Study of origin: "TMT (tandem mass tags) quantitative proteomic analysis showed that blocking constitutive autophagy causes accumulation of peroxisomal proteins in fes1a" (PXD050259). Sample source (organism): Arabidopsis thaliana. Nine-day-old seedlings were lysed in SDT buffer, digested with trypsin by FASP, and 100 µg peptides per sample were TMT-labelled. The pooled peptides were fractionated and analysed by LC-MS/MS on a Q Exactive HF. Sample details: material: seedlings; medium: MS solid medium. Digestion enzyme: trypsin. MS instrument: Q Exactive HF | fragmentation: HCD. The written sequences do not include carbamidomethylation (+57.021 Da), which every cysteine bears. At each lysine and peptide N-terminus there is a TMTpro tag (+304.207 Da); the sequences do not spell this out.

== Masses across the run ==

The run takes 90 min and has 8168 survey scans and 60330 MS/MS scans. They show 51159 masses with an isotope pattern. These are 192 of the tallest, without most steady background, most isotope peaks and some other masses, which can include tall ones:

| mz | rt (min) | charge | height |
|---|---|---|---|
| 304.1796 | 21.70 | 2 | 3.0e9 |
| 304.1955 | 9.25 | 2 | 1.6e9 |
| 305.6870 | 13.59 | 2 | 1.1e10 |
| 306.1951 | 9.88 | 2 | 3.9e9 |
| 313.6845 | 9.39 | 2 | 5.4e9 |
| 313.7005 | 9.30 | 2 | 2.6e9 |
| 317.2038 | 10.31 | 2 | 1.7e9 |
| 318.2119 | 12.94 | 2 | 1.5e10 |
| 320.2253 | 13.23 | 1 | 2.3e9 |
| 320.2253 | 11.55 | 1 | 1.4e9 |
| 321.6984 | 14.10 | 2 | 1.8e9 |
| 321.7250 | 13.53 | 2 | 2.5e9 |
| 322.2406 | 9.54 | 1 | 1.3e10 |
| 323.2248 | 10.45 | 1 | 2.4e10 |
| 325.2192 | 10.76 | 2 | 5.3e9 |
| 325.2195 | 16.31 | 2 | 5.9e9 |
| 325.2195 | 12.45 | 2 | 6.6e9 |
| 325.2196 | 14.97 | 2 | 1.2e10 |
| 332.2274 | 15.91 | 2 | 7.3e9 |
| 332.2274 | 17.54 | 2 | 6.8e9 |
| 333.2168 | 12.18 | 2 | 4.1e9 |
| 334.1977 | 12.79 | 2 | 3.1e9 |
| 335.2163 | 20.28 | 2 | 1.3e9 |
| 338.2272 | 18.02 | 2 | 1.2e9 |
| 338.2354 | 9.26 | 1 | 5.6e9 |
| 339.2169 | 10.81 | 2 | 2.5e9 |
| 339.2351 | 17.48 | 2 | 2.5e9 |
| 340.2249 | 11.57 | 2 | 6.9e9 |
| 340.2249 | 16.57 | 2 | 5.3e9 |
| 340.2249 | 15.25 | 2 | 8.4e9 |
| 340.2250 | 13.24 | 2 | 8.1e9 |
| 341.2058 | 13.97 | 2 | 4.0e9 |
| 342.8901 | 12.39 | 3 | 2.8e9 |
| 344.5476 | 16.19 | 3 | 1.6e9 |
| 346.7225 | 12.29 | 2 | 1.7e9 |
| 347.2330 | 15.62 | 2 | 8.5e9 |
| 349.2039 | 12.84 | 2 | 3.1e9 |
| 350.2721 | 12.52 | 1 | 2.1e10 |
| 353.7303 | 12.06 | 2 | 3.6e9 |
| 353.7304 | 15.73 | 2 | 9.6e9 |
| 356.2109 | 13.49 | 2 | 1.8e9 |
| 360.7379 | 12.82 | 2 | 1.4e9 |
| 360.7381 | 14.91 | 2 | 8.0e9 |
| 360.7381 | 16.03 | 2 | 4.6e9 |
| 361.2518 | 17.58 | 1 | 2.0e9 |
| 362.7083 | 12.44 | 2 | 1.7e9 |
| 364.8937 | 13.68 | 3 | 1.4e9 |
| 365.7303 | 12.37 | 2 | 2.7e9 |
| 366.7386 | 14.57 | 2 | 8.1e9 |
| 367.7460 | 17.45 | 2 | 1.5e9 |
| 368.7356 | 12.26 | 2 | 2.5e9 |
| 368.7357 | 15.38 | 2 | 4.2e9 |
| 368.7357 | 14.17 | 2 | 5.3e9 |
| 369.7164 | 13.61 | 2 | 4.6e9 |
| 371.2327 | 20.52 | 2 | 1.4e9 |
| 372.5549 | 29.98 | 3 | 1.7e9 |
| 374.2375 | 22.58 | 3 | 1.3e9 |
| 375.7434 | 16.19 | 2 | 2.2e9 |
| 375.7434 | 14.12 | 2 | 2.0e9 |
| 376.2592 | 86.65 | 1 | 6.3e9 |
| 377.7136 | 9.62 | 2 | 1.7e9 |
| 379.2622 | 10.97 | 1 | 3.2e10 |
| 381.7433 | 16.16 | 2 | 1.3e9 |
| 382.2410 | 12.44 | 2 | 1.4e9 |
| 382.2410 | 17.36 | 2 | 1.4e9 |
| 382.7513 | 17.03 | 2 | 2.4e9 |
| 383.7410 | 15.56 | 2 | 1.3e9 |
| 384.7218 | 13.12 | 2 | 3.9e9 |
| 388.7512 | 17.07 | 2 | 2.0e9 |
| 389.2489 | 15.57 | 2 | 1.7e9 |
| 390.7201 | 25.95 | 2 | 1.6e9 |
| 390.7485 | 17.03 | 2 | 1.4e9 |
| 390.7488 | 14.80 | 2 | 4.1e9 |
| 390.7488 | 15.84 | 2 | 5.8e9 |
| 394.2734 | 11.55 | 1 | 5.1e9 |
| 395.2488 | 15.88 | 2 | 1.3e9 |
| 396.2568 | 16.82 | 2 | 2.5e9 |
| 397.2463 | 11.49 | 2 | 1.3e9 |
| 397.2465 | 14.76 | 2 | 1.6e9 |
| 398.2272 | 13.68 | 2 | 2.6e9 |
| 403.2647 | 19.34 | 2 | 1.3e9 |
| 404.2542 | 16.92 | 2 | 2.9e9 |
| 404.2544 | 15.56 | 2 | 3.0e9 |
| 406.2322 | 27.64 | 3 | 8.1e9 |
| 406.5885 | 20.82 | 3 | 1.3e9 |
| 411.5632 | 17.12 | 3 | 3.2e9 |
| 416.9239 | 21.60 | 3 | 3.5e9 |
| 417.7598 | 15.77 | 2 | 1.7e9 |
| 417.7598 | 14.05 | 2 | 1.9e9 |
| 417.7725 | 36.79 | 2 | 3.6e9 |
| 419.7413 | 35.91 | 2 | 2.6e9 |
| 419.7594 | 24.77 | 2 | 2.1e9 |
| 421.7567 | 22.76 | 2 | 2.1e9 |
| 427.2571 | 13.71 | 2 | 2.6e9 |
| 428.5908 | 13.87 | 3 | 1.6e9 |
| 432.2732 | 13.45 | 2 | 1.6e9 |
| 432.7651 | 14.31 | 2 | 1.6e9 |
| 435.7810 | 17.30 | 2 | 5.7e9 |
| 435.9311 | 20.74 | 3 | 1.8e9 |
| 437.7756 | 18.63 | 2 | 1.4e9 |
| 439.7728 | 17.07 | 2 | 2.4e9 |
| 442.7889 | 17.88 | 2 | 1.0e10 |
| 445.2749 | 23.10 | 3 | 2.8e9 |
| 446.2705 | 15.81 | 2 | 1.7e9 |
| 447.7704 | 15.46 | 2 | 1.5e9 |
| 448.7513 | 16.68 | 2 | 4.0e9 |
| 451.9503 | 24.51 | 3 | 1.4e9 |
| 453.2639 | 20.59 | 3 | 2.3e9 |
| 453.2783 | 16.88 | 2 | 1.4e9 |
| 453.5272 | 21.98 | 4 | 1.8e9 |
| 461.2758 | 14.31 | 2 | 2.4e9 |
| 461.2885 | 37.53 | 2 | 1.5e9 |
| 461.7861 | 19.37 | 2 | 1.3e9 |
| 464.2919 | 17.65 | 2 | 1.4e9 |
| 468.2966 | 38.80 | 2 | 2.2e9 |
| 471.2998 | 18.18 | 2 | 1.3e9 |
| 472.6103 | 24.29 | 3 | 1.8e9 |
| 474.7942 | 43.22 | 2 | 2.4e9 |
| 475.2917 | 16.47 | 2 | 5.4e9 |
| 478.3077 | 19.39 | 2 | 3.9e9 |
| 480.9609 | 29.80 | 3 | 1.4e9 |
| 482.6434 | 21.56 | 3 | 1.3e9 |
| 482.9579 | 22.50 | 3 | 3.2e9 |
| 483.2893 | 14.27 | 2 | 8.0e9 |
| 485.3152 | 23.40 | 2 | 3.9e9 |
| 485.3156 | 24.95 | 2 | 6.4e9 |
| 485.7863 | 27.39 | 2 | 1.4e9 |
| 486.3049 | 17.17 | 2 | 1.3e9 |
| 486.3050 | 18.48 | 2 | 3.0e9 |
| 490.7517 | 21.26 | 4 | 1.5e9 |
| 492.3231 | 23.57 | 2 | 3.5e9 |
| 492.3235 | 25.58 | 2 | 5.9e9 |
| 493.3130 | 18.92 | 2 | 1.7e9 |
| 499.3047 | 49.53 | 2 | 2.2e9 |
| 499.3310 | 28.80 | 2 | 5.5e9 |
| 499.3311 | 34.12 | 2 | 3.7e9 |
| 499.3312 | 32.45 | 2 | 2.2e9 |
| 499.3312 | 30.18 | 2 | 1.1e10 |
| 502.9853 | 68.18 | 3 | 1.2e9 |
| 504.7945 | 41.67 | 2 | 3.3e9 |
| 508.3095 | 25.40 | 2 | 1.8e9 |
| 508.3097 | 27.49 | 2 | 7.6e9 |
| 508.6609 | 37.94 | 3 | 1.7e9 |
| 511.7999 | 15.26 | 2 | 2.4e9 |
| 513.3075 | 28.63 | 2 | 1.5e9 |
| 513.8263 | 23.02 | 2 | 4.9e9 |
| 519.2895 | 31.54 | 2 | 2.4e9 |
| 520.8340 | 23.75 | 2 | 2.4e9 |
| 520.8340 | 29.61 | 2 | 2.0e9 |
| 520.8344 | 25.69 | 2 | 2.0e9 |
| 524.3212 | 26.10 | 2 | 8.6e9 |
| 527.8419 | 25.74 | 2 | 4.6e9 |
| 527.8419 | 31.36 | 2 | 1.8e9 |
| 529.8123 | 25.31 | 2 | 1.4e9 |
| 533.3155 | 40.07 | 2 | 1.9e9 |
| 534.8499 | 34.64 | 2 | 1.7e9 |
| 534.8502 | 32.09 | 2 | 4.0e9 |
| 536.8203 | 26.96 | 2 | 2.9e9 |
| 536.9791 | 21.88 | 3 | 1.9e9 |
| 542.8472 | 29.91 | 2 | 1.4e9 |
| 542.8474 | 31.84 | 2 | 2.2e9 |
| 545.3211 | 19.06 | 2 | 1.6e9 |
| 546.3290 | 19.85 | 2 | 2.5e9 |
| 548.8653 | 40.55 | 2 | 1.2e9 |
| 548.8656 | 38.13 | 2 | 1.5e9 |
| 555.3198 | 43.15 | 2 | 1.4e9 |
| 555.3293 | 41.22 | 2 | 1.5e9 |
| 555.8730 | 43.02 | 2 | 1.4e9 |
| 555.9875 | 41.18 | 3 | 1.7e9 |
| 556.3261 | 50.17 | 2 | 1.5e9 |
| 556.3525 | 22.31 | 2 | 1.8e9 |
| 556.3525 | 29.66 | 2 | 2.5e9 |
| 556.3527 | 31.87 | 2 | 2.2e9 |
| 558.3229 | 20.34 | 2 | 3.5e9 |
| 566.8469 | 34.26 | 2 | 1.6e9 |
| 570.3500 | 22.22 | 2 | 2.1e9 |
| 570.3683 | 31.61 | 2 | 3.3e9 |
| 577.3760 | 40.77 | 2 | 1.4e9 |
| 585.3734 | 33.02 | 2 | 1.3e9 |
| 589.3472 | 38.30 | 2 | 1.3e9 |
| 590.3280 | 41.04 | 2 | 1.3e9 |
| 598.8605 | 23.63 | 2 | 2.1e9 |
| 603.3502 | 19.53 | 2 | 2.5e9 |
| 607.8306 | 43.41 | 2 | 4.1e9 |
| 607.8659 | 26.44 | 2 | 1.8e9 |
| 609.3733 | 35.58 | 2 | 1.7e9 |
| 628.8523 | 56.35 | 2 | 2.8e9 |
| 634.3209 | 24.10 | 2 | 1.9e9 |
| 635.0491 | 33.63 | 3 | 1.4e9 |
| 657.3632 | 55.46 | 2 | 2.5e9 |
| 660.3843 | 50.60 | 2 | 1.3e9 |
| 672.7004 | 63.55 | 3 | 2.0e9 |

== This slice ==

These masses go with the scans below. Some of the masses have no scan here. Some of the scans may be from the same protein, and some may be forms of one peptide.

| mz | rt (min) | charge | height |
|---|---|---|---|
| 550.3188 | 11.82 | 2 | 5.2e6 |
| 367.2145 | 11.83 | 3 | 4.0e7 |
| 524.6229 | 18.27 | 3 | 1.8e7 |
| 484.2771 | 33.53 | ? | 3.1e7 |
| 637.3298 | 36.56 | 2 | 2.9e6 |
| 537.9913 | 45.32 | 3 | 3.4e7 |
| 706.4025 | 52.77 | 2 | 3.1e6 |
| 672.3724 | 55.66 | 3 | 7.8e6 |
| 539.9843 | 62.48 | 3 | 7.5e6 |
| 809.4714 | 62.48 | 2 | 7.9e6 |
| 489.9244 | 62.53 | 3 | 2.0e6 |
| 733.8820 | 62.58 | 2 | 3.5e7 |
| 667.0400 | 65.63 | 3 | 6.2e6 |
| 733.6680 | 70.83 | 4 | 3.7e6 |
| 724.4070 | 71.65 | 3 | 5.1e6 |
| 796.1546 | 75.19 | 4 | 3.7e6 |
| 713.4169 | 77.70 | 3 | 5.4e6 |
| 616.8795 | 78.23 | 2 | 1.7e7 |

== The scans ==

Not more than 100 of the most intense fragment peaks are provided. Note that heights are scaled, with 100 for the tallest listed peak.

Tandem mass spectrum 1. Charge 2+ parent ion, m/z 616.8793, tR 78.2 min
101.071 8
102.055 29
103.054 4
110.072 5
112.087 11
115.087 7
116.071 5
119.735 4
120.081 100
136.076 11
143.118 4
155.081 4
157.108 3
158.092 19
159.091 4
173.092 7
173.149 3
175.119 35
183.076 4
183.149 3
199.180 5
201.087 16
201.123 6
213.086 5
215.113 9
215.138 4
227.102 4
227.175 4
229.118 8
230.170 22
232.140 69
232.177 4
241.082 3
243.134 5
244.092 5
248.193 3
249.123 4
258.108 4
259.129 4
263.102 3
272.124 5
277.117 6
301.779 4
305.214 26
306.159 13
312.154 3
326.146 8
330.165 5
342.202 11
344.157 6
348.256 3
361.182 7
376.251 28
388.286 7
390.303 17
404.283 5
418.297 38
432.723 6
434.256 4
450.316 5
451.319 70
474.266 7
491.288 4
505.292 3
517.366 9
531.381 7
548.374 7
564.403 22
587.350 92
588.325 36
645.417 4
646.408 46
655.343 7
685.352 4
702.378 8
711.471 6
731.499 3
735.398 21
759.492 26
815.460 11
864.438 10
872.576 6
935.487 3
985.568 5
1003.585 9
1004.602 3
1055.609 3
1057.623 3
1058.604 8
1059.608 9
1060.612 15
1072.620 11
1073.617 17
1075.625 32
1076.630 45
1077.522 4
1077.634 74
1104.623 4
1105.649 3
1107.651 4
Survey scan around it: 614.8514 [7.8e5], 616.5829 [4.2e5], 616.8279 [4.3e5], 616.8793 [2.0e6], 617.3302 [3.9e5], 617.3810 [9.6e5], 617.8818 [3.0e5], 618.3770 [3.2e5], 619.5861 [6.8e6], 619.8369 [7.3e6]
Leading candidate: IIDLIEGR
Conf.: 99%
Assigned peaks: Imm-E (102.055); Imm-R-NH3 (112.087); y1-H2O (157.108); y1-NH3 (158.092); y1 (175.119); y2-NH3 (215.113); y2 (232.140); cleaved tag (305.214); int. IDL (342.202); y3-NH3 (344.157); y3 (361.182); a1 (390.303); b1 (418.297); y4 (474.266); b2 (531.381); y5 (587.350); b3 (646.408); y6-NH3 (685.352); y6 (702.378); a4 (731.499); b4 (759.492); y7 (815.460); b5 (872.576)
Probable second peptide in the scan: APDFEAEAVFDQEFIK (4+, m/z 616.83): y1 (451.319); y2 (564.403); b3 (588.325); y3 (711.471); b4 (735.398); b5 (864.438)

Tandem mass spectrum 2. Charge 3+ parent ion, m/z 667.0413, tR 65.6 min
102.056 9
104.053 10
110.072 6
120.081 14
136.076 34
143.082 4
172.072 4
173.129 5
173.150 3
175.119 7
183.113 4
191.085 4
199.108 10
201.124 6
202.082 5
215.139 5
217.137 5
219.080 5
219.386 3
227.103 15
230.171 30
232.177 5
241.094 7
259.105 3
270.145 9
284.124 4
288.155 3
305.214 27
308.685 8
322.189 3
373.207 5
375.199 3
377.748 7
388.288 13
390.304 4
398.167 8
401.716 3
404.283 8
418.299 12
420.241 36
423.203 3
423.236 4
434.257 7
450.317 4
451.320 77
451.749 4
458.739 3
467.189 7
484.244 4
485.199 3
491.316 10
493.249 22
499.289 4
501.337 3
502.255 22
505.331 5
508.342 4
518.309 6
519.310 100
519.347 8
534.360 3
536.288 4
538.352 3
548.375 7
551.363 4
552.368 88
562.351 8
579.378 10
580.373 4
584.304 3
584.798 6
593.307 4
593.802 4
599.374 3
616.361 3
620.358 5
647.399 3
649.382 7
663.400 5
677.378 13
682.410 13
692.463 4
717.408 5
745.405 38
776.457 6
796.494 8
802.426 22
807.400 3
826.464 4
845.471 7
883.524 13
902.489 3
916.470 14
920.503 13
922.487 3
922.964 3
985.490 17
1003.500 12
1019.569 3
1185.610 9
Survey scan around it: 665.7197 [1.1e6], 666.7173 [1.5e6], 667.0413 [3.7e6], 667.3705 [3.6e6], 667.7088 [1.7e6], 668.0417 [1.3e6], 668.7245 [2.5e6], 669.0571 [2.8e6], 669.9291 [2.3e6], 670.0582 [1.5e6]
Leading candidate: DVPEGNSLSMITK
Conf.: 99%
Assigned peaks: Imm-E (102.056); Imm-M (104.053); int. GN (172.072); int. SL-CO (173.129); int. SL-H2O (183.113); int. SM-CO (191.085); int. PE-CO (199.108); int. SL (201.124); int. NS (202.082); int. IT (215.139); int. SM (219.080); int. PE (227.103); int. GNS-H2O (241.094); int. GNS (259.105); int. SLS-H2O (270.145); int. PEG (284.124); int. SLS (288.155); cleaved tag (305.214); int. PEGN (398.167); b1 (420.241); y1 (451.320); int. PEGNS (485.199); a2 (491.316); b2 (519.310); y2-H2O (534.360); y2 (552.368); b3 (616.361); a4 (717.408); b4 (745.405); y4 (796.494); b5 (802.426); y5 (883.524); b6 (916.470); b7-H2O (985.490); b7 (1003.500); b9-H2O (1185.610)
Probable second peptide in the scan: SLDGVSGVASEIQK (3+, m/z 666.72): b2 (505.331); y2 (579.378); b3 (620.358); b4 (677.378); y3 (692.463); b7 (920.503); b8 (1019.569)

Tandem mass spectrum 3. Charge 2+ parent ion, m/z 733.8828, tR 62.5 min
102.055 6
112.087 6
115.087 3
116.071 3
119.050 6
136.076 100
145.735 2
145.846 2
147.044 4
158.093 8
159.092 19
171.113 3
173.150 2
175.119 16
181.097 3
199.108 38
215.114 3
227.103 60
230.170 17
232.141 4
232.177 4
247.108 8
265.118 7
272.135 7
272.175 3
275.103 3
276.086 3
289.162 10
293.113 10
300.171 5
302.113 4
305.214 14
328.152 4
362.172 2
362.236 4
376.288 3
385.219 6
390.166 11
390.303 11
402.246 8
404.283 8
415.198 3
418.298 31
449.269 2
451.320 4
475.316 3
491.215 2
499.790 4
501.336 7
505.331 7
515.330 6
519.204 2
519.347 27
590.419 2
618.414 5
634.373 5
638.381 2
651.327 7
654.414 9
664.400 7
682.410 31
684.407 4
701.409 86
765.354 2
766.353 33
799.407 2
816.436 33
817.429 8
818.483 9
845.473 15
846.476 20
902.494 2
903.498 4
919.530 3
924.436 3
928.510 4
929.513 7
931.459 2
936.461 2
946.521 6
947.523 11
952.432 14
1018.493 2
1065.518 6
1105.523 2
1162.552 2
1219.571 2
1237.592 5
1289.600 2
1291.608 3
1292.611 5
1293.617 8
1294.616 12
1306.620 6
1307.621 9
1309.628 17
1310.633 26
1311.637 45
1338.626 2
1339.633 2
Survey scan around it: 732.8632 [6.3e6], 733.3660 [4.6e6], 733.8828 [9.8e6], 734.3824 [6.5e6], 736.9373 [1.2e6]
Leading candidate: GSSDDWLIGGR
Conf.: 99%
Assigned peaks: Imm-R-NH3 (112.087); y1-NH3 (158.093); Imm-W (159.092); y1 (175.119); y2-NH3 (215.114); y2 (232.141); y3-NH3 (272.135); y3 (289.162); cleaved tag (305.214); b1 (362.236); y4-NH3 (385.219); y4 (402.246); int. DWL (415.198); b2 (449.269); y5 (515.330); b4 (651.327); y6 (701.409); b5 (766.353); y7-NH3 (799.407); y7 (816.436); a6 (924.436); y8 (931.459); b6 (952.432); y9 (1018.493); b7 (1065.518); y10 (1105.523)

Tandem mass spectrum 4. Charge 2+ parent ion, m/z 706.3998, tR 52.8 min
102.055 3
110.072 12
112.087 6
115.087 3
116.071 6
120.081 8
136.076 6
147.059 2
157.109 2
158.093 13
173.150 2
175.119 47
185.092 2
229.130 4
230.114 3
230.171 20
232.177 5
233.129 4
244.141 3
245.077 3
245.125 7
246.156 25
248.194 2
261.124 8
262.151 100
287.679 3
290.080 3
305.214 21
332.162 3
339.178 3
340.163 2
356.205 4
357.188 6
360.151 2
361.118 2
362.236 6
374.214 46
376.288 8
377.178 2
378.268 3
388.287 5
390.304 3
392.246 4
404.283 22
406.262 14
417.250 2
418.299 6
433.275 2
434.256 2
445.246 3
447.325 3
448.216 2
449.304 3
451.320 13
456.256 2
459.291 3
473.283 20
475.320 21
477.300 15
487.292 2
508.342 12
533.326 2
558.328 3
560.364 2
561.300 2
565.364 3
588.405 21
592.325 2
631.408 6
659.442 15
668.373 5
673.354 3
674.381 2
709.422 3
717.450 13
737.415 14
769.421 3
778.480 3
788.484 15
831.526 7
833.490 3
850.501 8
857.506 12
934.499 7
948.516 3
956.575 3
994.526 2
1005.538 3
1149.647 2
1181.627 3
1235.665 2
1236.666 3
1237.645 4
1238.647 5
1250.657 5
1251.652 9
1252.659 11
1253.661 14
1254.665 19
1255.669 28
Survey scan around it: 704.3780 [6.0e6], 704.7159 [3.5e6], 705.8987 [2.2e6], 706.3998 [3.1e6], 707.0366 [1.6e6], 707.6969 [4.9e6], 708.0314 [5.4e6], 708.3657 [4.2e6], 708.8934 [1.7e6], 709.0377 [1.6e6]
Leading candidate: TAPYILADSR selected as M+1
Conf.: 99%
Assigned peaks: Imm-R-NH3 (112.087); Imm-Y (136.076); y1-H2O (157.109); y1-NH3 (158.093); y1 (175.119); y2-H2O (244.141); y2-NH3 (245.125); y2 (262.151); cleaved tag (305.214); int. APY (332.162); y3-NH3 (360.151); y3 (377.178); a1 (378.268); b1 (406.262); int. APYI (445.246); y4 (448.216); a2 (449.304); b2-H2O (459.291); b2 (477.300); int. PYIL (487.292); int. PYILA (558.328); y5 (561.300); int. PYILAD (673.354); y6 (674.381); a4 (709.422); b4 (737.415); b5 (850.501); y8 (934.499); y9 (1005.538); b8 (1149.647)

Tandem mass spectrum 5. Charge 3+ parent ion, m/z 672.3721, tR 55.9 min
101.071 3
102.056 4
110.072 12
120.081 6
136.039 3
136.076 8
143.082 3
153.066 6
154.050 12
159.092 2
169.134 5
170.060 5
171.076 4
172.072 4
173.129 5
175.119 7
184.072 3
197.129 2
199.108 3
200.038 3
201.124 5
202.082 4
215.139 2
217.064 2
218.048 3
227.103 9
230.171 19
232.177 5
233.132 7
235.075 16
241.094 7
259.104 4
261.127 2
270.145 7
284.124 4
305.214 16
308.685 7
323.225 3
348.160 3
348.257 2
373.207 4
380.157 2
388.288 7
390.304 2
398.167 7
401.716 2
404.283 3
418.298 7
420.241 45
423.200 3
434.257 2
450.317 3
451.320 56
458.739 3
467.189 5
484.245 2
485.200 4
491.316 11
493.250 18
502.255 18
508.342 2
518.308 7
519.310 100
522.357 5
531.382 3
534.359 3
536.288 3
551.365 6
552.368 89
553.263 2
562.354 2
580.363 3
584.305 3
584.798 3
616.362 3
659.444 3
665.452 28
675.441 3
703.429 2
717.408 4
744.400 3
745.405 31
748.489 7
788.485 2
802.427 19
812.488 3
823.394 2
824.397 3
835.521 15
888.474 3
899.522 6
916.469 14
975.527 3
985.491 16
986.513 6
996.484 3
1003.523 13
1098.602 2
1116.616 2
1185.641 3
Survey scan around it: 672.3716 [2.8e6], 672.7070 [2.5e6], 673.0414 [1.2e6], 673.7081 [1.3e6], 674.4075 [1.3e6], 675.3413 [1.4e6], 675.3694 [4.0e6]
Compared with scan 2, the neutral mass is about 15.99 Da heavier. Shared peaks include that scan's b1, b2, b3, b4, b5, b6, y1 and y2. Shifted by that mass: that scan's y4 to 812.488, y5 to 899.522.
Leading candidate: DVPEGNSLSM(+15.99)ITK
Conf.: 99%
Assigned peaks: Imm-E (102.056); int. VP-CO (169.134); int. GN (172.072); int. SL-CO (173.129); int. NS-H2O (184.072); int. VP (197.129); int. PE-CO (199.108); int. SL (201.124); int. NS (202.082); int. IT (215.139); int. SM(+15.99)-H2O (217.064); int. PE (227.103); int. M(+15.99)I-CO (233.132); int. SM(+15.99) (235.075); int. GNS-H2O (241.094); int. GNS (259.104); int. M(+15.99)I (261.127); int. PEG (284.124); cleaved tag (305.214); int. LSM(+15.99) (348.160); int. PEGN (398.167); b1 (420.241); y1 (451.320); int. PEGNS (485.200); a2 (491.316); b2 (519.310); y2-H2O (534.359); y2 (552.368); b3 (616.362); y3 (665.452); a4 (717.408); b4 (745.405); y4-CH4SO (748.489); b5 (802.427); y4 (812.488); y5-CH4SO (835.521); a6 (888.474); y5 (899.522); b6 (916.469); b7-H2O (985.491)

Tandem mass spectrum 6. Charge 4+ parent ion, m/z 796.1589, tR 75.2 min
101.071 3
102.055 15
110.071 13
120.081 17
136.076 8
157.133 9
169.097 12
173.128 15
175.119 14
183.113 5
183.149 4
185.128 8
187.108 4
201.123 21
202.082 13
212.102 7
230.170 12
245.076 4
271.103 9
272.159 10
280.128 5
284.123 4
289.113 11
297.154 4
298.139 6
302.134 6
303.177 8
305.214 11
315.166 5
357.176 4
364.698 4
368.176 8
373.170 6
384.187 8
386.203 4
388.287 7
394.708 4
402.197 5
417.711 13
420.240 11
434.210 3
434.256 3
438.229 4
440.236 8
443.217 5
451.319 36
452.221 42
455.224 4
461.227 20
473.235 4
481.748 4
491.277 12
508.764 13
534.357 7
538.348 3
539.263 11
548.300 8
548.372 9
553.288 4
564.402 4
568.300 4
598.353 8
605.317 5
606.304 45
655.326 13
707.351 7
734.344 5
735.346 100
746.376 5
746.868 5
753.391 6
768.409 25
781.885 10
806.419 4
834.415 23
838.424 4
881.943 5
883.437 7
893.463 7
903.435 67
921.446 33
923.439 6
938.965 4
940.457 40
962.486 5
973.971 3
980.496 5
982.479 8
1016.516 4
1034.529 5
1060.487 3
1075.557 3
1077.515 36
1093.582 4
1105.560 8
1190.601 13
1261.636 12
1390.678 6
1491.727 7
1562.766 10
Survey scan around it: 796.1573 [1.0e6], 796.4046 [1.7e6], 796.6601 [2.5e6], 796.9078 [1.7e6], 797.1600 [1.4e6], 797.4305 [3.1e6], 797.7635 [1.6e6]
Leading candidate: DADEVSLALSNSIATEALHGDISQHQR
Conf.: 99%
Assigned peaks: Imm-Q (101.071); Imm-E (102.055); Imm-H (110.071); int. LA-CO (157.133); int. VS-H2O (169.097); int. SL-CO (173.128); y1 (175.119); int. SL-H2O (183.113); int. LA (185.128); int. VS (187.108); int. SL (201.123); int. SN (202.082); int. DE (245.076); int. SNS-H2O (271.103); int. SLA (272.159); int. ATE-H2O (284.123); int. SNS (289.113); int. LSN-H2O (297.154); int. ATE (302.134); y2 (303.177); cleaved tag (305.214); int. LSN (315.166); int. ATEA (373.170); int. ALSN (386.203); int. LSNS (402.197); b1 (420.240); y3 (440.236); b2 (491.277); y9^2 (539.263); y4 (568.300); b3 (606.304); y5 (655.326); a4 (707.351); b4 (735.346); y6 (768.409); y14^2 (781.885); a5 (806.419); b5 (834.415); y15^2 (838.424); y16^2 (881.943); y7 (883.437); b6-H2O (903.435); b6 (921.446); y8-NH3 (923.439); y17^2 (938.965); y8 (940.457); y18-NH3^2 (973.971); y18^2 (982.479); b7-H2O (1016.516); b7 (1034.529); y9-NH3 (1060.487); y9 (1077.515); b8 (1105.560); y10 (1190.601); y11 (1261.636); y12 (1390.678); y13 (1491.727); y14 (1562.766)

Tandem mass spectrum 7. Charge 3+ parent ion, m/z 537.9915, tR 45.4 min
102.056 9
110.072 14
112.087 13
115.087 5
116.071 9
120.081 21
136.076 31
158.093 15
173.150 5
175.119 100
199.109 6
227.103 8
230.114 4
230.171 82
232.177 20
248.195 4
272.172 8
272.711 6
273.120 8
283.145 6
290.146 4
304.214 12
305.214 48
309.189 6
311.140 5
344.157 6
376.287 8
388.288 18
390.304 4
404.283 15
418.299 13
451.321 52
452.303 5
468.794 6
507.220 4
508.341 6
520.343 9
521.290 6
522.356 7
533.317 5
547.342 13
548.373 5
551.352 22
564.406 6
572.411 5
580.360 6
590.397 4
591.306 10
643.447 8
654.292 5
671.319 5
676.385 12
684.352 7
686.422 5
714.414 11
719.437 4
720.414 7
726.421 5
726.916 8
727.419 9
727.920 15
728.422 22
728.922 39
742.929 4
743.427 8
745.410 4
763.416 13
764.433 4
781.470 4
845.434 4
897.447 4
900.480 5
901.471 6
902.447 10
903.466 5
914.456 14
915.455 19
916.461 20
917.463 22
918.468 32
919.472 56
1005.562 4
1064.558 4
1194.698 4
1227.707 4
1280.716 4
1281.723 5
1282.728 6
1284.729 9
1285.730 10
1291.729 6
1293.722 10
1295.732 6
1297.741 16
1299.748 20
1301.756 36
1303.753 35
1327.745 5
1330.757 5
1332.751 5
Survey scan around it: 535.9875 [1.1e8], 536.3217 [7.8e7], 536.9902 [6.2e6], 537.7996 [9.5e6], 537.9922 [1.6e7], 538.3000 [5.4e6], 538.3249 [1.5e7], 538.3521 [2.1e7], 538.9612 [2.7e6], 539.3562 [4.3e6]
Leading candidate: LEESLEKR
Conf.: 99%
Assigned peaks: Imm-E (102.056); Imm-R-NH3 (112.087); y1-NH3 (158.093); y1 (175.119); y2^2 (304.214); cleaved tag (305.214); a1 (390.304); b1 (418.299); y5^2 (468.794); y6^2 (533.317); b2 (547.342); y2-NH3 (590.397); b3 (676.385); b4-H2O (745.410); b4 (763.416)

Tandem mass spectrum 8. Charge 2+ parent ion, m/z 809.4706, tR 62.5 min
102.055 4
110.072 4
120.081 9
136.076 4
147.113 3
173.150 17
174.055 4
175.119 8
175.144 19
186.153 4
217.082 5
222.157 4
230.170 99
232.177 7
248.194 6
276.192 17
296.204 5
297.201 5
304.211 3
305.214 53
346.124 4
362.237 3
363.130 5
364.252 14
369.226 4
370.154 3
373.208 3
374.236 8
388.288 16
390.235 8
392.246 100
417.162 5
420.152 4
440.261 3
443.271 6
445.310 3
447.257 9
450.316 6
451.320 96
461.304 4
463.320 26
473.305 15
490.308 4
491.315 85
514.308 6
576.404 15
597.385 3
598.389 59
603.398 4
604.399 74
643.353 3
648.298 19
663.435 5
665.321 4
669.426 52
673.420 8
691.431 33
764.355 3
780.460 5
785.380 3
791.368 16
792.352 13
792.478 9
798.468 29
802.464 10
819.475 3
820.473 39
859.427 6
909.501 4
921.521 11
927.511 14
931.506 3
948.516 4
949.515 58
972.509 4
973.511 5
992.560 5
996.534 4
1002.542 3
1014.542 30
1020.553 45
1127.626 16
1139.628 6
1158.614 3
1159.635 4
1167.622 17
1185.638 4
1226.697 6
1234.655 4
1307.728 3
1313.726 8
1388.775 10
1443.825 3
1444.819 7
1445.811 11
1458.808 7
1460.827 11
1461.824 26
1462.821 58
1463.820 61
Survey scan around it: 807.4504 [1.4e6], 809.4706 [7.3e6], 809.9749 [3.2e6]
Leading candidate: SVLSEEAFK
Conf.: 99%
Assigned peaks: Imm-E (102.055); Imm-F (120.081); int. SE (217.082); cleaved tag (305.214); int. SEE (346.124); a1 (364.252); b1 (392.246); int. SEEA (417.162); y1 (451.320); a2 (463.320); b2-H2O (473.305); b2 (491.315); a3 (576.404); y2 (598.389); b3 (604.399); a4 (663.435); y3 (669.426); b4-H2O (673.420); b4 (691.431); y4-H2O (780.460); a5 (792.478); y4 (798.468); b5-H2O (802.464); b5 (820.473); y5-H2O (909.501); a6 (921.521); y5 (927.511); b6-H2O (931.506); b6 (949.515); a7 (992.560); y6-H2O (996.534); b7-H2O (1002.542); y6 (1014.542); b7 (1020.553); y7 (1127.626); a8 (1139.628); b8 (1167.622); y8 (1226.697)

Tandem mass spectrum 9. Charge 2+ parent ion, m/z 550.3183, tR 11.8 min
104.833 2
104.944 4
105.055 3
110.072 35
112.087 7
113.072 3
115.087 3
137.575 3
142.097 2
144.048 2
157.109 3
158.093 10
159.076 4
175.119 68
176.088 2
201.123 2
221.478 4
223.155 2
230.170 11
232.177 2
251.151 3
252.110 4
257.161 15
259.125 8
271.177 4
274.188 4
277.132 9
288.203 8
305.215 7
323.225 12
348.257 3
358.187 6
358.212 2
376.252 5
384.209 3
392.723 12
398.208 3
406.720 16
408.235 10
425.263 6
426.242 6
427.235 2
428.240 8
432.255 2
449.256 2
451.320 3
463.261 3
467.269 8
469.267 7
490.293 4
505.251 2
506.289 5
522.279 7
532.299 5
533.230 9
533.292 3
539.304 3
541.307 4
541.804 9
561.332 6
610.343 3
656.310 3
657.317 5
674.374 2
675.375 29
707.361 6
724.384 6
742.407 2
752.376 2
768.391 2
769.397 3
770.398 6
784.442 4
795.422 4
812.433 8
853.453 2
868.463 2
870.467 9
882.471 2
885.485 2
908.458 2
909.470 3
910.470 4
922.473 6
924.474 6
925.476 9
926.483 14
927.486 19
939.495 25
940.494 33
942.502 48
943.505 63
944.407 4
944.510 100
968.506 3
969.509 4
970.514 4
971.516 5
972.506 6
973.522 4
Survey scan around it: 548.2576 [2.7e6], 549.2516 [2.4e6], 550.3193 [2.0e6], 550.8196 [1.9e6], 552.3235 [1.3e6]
Leading candidate: ANANHIR
Conf.: 99%
Assigned peaks: Imm-H (110.072); Imm-R-NH3 (112.087); y1-H2O (157.109); y1-NH3 (158.093); y1 (175.119); y2-NH3 (271.177); y2 (288.203); cleaved tag (305.215); a1 (348.257); b1 (376.252); b5-NH3^2 (398.208); b5^2 (406.720); y3-NH3 (408.235); y3 (425.263); b6^2 (463.261); b2 (490.293); y4-NH3 (522.279); y4 (539.304); p-NH3^2 (541.804); b3 (561.332); y5 (610.343); b4 (675.375); y6-NH3 (707.361); y6 (724.384); a5 (784.442); b5 (812.433)

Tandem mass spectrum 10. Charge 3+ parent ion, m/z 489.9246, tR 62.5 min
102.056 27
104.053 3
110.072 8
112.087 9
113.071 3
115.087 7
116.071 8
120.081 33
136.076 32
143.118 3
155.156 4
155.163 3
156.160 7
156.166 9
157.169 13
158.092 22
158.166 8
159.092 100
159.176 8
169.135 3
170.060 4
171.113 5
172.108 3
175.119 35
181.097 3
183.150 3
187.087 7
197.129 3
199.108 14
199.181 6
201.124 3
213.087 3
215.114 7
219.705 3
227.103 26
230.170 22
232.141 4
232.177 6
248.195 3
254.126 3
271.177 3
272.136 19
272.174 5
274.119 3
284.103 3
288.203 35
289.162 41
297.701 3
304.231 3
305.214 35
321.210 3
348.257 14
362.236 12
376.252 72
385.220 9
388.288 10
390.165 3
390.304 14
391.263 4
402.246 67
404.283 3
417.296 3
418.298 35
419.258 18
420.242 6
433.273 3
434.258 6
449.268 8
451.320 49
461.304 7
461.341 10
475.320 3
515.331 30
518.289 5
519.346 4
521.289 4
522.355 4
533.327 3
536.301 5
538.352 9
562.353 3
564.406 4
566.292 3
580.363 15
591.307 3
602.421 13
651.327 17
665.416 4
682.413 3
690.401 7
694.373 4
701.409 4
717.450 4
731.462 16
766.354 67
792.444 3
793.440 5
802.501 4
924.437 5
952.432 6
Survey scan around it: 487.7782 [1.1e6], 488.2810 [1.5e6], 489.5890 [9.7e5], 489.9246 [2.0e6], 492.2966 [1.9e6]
Leading candidate: GSSDDWLIGGR selected as M+1
Conf.: 99%
Assigned peaks: Imm-R-NH3 (112.087); y1-NH3 (158.092); Imm-W (159.092); y1 (175.119); y2-NH3 (215.114); y2 (232.141); y3-NH3 (272.136); y3 (289.162); cleaved tag (305.214); b1 (362.236); y4-NH3 (385.220); y4 (402.246); b2 (449.268); y5 (515.331); b3-H2O (518.289); b3 (536.301); b4 (651.327); y6 (701.409); b5 (766.354); a6 (924.437); b6 (952.432)

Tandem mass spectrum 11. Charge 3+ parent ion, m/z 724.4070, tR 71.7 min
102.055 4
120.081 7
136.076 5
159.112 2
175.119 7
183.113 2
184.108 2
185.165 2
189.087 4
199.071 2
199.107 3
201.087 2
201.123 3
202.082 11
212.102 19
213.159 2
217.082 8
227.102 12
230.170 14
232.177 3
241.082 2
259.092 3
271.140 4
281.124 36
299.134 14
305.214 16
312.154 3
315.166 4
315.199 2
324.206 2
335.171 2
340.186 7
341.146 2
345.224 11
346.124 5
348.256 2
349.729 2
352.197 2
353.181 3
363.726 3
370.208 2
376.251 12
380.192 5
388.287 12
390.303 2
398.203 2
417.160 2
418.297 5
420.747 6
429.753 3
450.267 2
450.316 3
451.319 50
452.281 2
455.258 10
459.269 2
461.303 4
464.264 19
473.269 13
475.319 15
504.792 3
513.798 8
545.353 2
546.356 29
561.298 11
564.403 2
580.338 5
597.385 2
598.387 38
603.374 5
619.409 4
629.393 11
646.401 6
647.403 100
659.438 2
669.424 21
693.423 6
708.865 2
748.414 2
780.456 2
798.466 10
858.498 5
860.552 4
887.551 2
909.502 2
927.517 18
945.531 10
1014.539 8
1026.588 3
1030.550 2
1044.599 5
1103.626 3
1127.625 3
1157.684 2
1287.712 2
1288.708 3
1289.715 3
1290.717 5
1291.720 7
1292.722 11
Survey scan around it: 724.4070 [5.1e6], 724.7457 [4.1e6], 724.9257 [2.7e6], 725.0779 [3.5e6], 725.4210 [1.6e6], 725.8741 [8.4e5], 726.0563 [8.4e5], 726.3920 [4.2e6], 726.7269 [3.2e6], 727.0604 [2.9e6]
Relative to scan 8, this peptide measures about 553.27 Da heavier. Shared peaks include that scan's y1, y2, y3, y4, y5, y6 and y7. Moved by the same mass: scan 8's b1 to 945.531 (b7 here), b2 to 1044.599 (b8 here), b3 to 1157.684 (b9 here).
Leading candidate: AVATPNSVLSEEAFK
Conf.: 99%
Assigned peaks: Imm-E (102.055); Imm-F (120.081); int. LS-H2O (183.113); int. PN-CO (184.108); int. VL-CO (185.165); int. SE-CO (189.087); int. SE-H2O (199.071); int. TP (199.107); int. EA (201.087); int. LS (201.123); int. NS (202.082); int. PN (212.102); int. VL (213.159); int. SE (217.082); int. EE-H2O (241.082); int. EE (259.092); int. PNS-H2O (281.124); int. PNS (299.134); cleaved tag (305.214); int. SEE (346.124); a1 (348.256); b1 (376.251); int. PNSV (398.203); int. SEEA (417.160); y1 (451.319); b2 (475.319); b3 (546.356); y2 (598.387); a4 (619.409); b4-H2O (629.393); b4 (647.403); y3 (669.424); y4-H2O (780.456); y4 (798.466); b6 (858.498); y5-H2O (909.502); y5 (927.517); b7 (945.531); y6 (1014.539); b8-H2O (1026.588); b8 (1044.599); y7 (1127.625); b9 (1157.684)

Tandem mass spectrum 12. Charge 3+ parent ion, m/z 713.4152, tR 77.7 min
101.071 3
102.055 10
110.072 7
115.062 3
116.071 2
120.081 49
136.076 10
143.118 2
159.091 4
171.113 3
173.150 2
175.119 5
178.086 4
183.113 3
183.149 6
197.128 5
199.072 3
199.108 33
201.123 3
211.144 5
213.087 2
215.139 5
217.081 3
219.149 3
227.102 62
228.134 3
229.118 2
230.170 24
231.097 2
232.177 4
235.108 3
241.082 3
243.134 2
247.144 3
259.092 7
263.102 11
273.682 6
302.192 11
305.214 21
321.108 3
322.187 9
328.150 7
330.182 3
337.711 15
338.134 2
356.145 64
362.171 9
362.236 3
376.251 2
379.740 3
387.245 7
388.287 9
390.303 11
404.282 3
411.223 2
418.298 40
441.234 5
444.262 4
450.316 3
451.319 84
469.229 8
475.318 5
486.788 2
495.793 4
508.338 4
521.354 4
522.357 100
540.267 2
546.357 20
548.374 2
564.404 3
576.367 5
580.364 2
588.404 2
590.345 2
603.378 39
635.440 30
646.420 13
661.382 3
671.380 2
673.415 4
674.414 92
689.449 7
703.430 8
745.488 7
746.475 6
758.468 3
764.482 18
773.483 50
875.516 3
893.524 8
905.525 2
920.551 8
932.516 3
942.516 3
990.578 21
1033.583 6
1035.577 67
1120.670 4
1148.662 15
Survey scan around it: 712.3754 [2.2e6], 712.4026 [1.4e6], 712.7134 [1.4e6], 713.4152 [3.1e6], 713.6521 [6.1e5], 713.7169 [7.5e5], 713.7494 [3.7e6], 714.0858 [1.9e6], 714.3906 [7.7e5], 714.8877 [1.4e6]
Leading candidate: IQGAVFDLPEEIAK
Conf.: 99%
Assigned peaks: Imm-Q (101.071); Imm-E (102.055); Imm-F (120.081); int. AV-CO (143.118); int. AV (171.113); int. LP-CO (183.149); int. PE-CO (199.108); int. DL-CO (201.123); int. LP (211.144); int. EI-CO (215.139); int. VF-CO (219.149); int. PE (227.102); int. GAV (228.134); int. DL (229.118); int. EE-CO (231.097); int. FD-CO (235.108); int. EE-H2O (241.082); int. EI (243.134); int. VF (247.144); int. EE (259.092); int. FD (263.102); cleaved tag (305.214); int. PEE-H2O (338.134); int. PEE (356.145); int. VFD (362.171); a1 (390.303); b1 (418.298); y1 (451.319); int. LPEE (469.229); y6-H2O^2 (486.788); y6^2 (495.793); y2 (522.357); int. PEEIA (540.267); b2 (546.357); b3 (603.378); y3 (635.440); a4 (646.420); b4 (674.414); a5 (745.488); y4-H2O (746.475); y4 (764.482); b5 (773.483); y5-H2O (875.516); y5 (893.524); b6 (920.551); y6 (990.578); b7 (1035.577); a8 (1120.670); b8 (1148.662)

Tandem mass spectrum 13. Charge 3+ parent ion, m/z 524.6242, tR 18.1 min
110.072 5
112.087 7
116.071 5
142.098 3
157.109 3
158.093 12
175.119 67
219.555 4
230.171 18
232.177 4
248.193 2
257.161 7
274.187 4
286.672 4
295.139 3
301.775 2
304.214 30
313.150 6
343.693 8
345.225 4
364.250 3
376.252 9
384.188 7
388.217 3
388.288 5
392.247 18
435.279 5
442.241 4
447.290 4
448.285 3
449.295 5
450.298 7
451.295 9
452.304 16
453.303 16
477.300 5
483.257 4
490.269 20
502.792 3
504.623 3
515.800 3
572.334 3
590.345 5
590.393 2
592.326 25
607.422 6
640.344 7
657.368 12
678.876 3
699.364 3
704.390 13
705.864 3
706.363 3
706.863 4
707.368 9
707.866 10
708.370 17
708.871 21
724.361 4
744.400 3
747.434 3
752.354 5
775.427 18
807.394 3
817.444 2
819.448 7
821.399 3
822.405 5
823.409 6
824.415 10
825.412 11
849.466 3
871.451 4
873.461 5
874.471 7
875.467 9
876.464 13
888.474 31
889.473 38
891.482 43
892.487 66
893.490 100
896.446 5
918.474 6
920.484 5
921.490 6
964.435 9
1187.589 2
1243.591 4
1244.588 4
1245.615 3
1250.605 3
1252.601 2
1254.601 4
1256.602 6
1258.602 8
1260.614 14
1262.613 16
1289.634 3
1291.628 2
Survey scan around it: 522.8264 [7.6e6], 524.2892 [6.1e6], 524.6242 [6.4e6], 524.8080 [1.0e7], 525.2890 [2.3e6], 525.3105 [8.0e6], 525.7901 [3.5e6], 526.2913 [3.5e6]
Leading candidate: ATDCPDKR selected as M+1
Conf.: 98%
Assigned peaks: Imm-R-NH3 (112.087); y1-H2O (157.109); y1-NH3 (158.093); y1 (175.119); y2^2 (304.214); b1 (376.252); b2 (477.300); y5^2 (490.269); y2-NH3 (590.393); b3 (592.326); y2 (607.422); a4 (724.361); b4 (752.354); b6 (964.435)

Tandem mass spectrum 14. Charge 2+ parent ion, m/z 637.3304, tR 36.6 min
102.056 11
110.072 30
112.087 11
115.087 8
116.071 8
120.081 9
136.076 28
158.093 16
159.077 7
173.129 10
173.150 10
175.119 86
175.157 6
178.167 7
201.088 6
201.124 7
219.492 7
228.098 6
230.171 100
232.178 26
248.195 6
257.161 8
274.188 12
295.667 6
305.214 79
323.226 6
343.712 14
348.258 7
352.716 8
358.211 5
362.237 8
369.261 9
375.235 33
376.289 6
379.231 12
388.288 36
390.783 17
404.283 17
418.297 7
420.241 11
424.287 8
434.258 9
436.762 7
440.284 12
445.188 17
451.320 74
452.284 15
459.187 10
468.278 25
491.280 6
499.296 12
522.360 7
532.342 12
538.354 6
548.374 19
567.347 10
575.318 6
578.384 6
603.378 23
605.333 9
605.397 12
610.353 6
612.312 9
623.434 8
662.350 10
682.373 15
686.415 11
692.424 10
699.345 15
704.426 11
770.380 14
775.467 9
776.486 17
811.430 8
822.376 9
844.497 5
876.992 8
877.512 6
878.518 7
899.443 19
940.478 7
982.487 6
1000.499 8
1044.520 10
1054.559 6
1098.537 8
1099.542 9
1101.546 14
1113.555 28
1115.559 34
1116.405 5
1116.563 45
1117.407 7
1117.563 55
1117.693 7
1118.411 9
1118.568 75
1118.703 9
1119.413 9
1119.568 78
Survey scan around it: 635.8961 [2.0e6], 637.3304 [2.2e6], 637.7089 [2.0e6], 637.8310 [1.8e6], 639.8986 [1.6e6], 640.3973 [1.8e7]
Leading candidate: FCSAETVR
Conf.: 99%
Assigned peaks: Imm-E (102.056); Imm-R-NH3 (112.087); Imm-F (120.081); y1-NH3 (158.093); y1 (175.119); y2-NH3 (257.161); y2 (274.188); cleaved tag (305.214); y3-NH3 (358.211); y3 (375.235); a1 (424.287); b1 (452.284); y5 (575.318); b2 (612.312); y6 (662.350); b3 (699.345); b4 (770.380); y7 (822.376); b7 (1099.542)

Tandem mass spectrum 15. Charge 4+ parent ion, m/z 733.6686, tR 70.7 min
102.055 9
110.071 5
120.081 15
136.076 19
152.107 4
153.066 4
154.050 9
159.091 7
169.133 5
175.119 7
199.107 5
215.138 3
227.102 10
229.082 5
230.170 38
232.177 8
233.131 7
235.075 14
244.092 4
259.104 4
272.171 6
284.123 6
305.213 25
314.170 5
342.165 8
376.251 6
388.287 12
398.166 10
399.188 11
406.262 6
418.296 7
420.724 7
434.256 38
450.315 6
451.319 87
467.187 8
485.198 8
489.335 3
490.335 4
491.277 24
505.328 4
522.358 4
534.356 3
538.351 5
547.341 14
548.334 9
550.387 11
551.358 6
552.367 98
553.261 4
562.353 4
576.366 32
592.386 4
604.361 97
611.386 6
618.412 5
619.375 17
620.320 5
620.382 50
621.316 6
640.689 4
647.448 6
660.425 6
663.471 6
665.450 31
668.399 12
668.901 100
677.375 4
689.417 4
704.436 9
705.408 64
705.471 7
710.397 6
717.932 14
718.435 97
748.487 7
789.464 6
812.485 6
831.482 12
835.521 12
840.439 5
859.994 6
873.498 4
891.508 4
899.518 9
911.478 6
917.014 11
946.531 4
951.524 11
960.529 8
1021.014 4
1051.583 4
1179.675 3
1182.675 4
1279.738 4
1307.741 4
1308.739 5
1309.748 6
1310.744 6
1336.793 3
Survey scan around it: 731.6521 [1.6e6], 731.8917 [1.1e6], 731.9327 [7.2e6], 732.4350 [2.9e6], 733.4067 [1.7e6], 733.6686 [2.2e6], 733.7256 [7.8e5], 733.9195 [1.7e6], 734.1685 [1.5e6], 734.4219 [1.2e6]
Relative to scan 5, this peptide measures about 916.55 Da heavier. The peaks in common include scan 5's y1, y2, y3, y4 and y5. Shifted by that mass: scan 5's b1 to 1336.793 (b6 here).
Leading candidate: ELLEKDVPEGNSLSM(+15.99)ITK
Conf.: 99%
Assigned peaks: Imm-E (102.055); int. PE-CO (199.107); int. IT (215.138); int. PE (227.102); int. SM(+15.99) (235.075); int. GNS (259.104); int. PEG (284.123); cleaved tag (305.213); int. PEGN (398.166); a1 (406.262); b1 (434.256); y1 (451.319); int. PEGNS (485.198); y2-H2O (534.356); b2 (547.341); int. KD (548.334); y2 (552.367); int. EK (562.353); b5^2 (611.386); b3 (660.425); y3 (665.450); b6^2 (668.901); int. EKD (677.375); b7^2 (718.435); y4-CH4SO (748.487); b4 (789.464); y4 (812.485); b9^2 (831.482); y5-CH4SO (835.521); b10^2 (859.994); y5 (899.518); b11^2 (917.014); b12-H2O^2 (951.524); b12^2 (960.529); b14-H2O^2 (1051.583); b6 (1336.793)

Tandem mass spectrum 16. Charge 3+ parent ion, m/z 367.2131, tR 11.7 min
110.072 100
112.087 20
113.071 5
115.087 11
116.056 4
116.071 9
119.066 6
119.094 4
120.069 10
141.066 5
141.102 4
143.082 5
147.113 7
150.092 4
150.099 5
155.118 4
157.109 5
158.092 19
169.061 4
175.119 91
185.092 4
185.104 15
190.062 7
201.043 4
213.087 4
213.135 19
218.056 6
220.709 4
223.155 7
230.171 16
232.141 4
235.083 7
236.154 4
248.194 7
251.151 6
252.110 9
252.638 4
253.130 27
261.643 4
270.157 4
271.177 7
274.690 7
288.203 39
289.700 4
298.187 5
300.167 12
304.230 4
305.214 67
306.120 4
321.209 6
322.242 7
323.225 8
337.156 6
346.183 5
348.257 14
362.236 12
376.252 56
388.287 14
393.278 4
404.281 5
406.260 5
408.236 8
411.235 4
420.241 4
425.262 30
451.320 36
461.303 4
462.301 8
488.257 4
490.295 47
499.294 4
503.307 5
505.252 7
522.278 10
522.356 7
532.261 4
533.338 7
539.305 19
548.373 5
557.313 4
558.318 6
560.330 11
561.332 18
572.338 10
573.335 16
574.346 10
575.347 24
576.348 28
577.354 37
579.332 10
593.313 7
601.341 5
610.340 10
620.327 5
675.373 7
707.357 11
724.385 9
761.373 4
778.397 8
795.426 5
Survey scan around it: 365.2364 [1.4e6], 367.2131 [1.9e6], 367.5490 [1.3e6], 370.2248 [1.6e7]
The same neutral mass as scan 9, at another charge and at about the same time. The peaks in common include that scan's b3, b4, y1, y2, y3, y4, y5 and y6.
Leading candidate: ANANHIR
Conf.: 99%
Assigned peaks: Imm-H (110.072); Imm-R-NH3 (112.087); y1-H2O (157.109); y1-NH3 (158.092); y1 (175.119); y3^2 (213.135); int. HI-CO (223.155); int. HI (251.151); int. NH (252.110); y4-NH3^2 (261.643); y4^2 (270.157); y2-NH3 (271.177); y2 (288.203); cleaved tag (305.214); a1 (348.257); b1 (376.252); y3-NH3 (408.236); y3 (425.262); a2 (462.301); b2 (490.295); y4-NH3 (522.278); a3 (533.338); y4 (539.305); b3 (561.332); y5-NH3 (593.313); y5 (610.340); b4 (675.373); y6-NH3 (707.357); y6 (724.385)

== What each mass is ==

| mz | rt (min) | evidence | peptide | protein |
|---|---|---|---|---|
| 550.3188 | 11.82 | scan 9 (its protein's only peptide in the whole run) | ANANHIR | GN (rests on one peptide) |
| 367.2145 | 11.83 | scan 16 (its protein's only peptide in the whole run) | ANANHIR | GN (rests on one peptide) |
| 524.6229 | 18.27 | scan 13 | ATDCPDKR selected as M+1 | RH3 |
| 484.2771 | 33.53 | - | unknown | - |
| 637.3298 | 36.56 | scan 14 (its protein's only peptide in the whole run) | FCSAETVR | CRAL-TRIO domain-containing protein (Q9FML7) (rests on one peptide) |
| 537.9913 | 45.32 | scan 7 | LEESLEKR | RH3 |
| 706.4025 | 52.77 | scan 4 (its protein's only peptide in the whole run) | TAPYILADSR selected as M+1 | GN (rests on one peptide) |
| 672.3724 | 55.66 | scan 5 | DVPEGNSLSM(+15.99)ITK | RH3 |
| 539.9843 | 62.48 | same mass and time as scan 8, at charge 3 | SVLSEEAFK | RH3 |
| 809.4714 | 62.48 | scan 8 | SVLSEEAFK | RH3 |
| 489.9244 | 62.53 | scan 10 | GSSDDWLIGGR selected as M+1 | RH3 |
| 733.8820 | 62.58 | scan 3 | GSSDDWLIGGR | RH3 |
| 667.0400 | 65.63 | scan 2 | DVPEGNSLSMITK | RH3 |
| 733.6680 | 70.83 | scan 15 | ELLEKDVPEGNSLSM(+15.99)ITK | RH3 |
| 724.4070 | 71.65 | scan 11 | AVATPNSVLSEEAFK | RH3 |
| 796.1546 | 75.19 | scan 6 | DADEVSLALSNSIATEALHGDISQHQR | RH3 |
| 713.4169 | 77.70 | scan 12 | IQGAVFDLPEEIAK | RH3 |
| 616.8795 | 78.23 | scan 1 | IIDLIEGR | RH3 |

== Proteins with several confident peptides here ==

- Scans 1, 2, 3, 5, 6, 7, 8, 10, 11, 12, 13 and 15: 10 peptides of DEAD-box ATP-dependent RNA helicase 3, chloroplastic (RH3, Q8L7S8). These scans cover residues 61-75, 113-120, 239-246, 363-389, 596-627, 701-711 and 739-746 of its 748 residues.
- Scans 4, 9 and 16: 2 peptides of ARF guanine-nucleotide exchange factor GNOM (GN, Q42510). These scans cover residues 773-782 and 1133-1139 of its 1451 residues.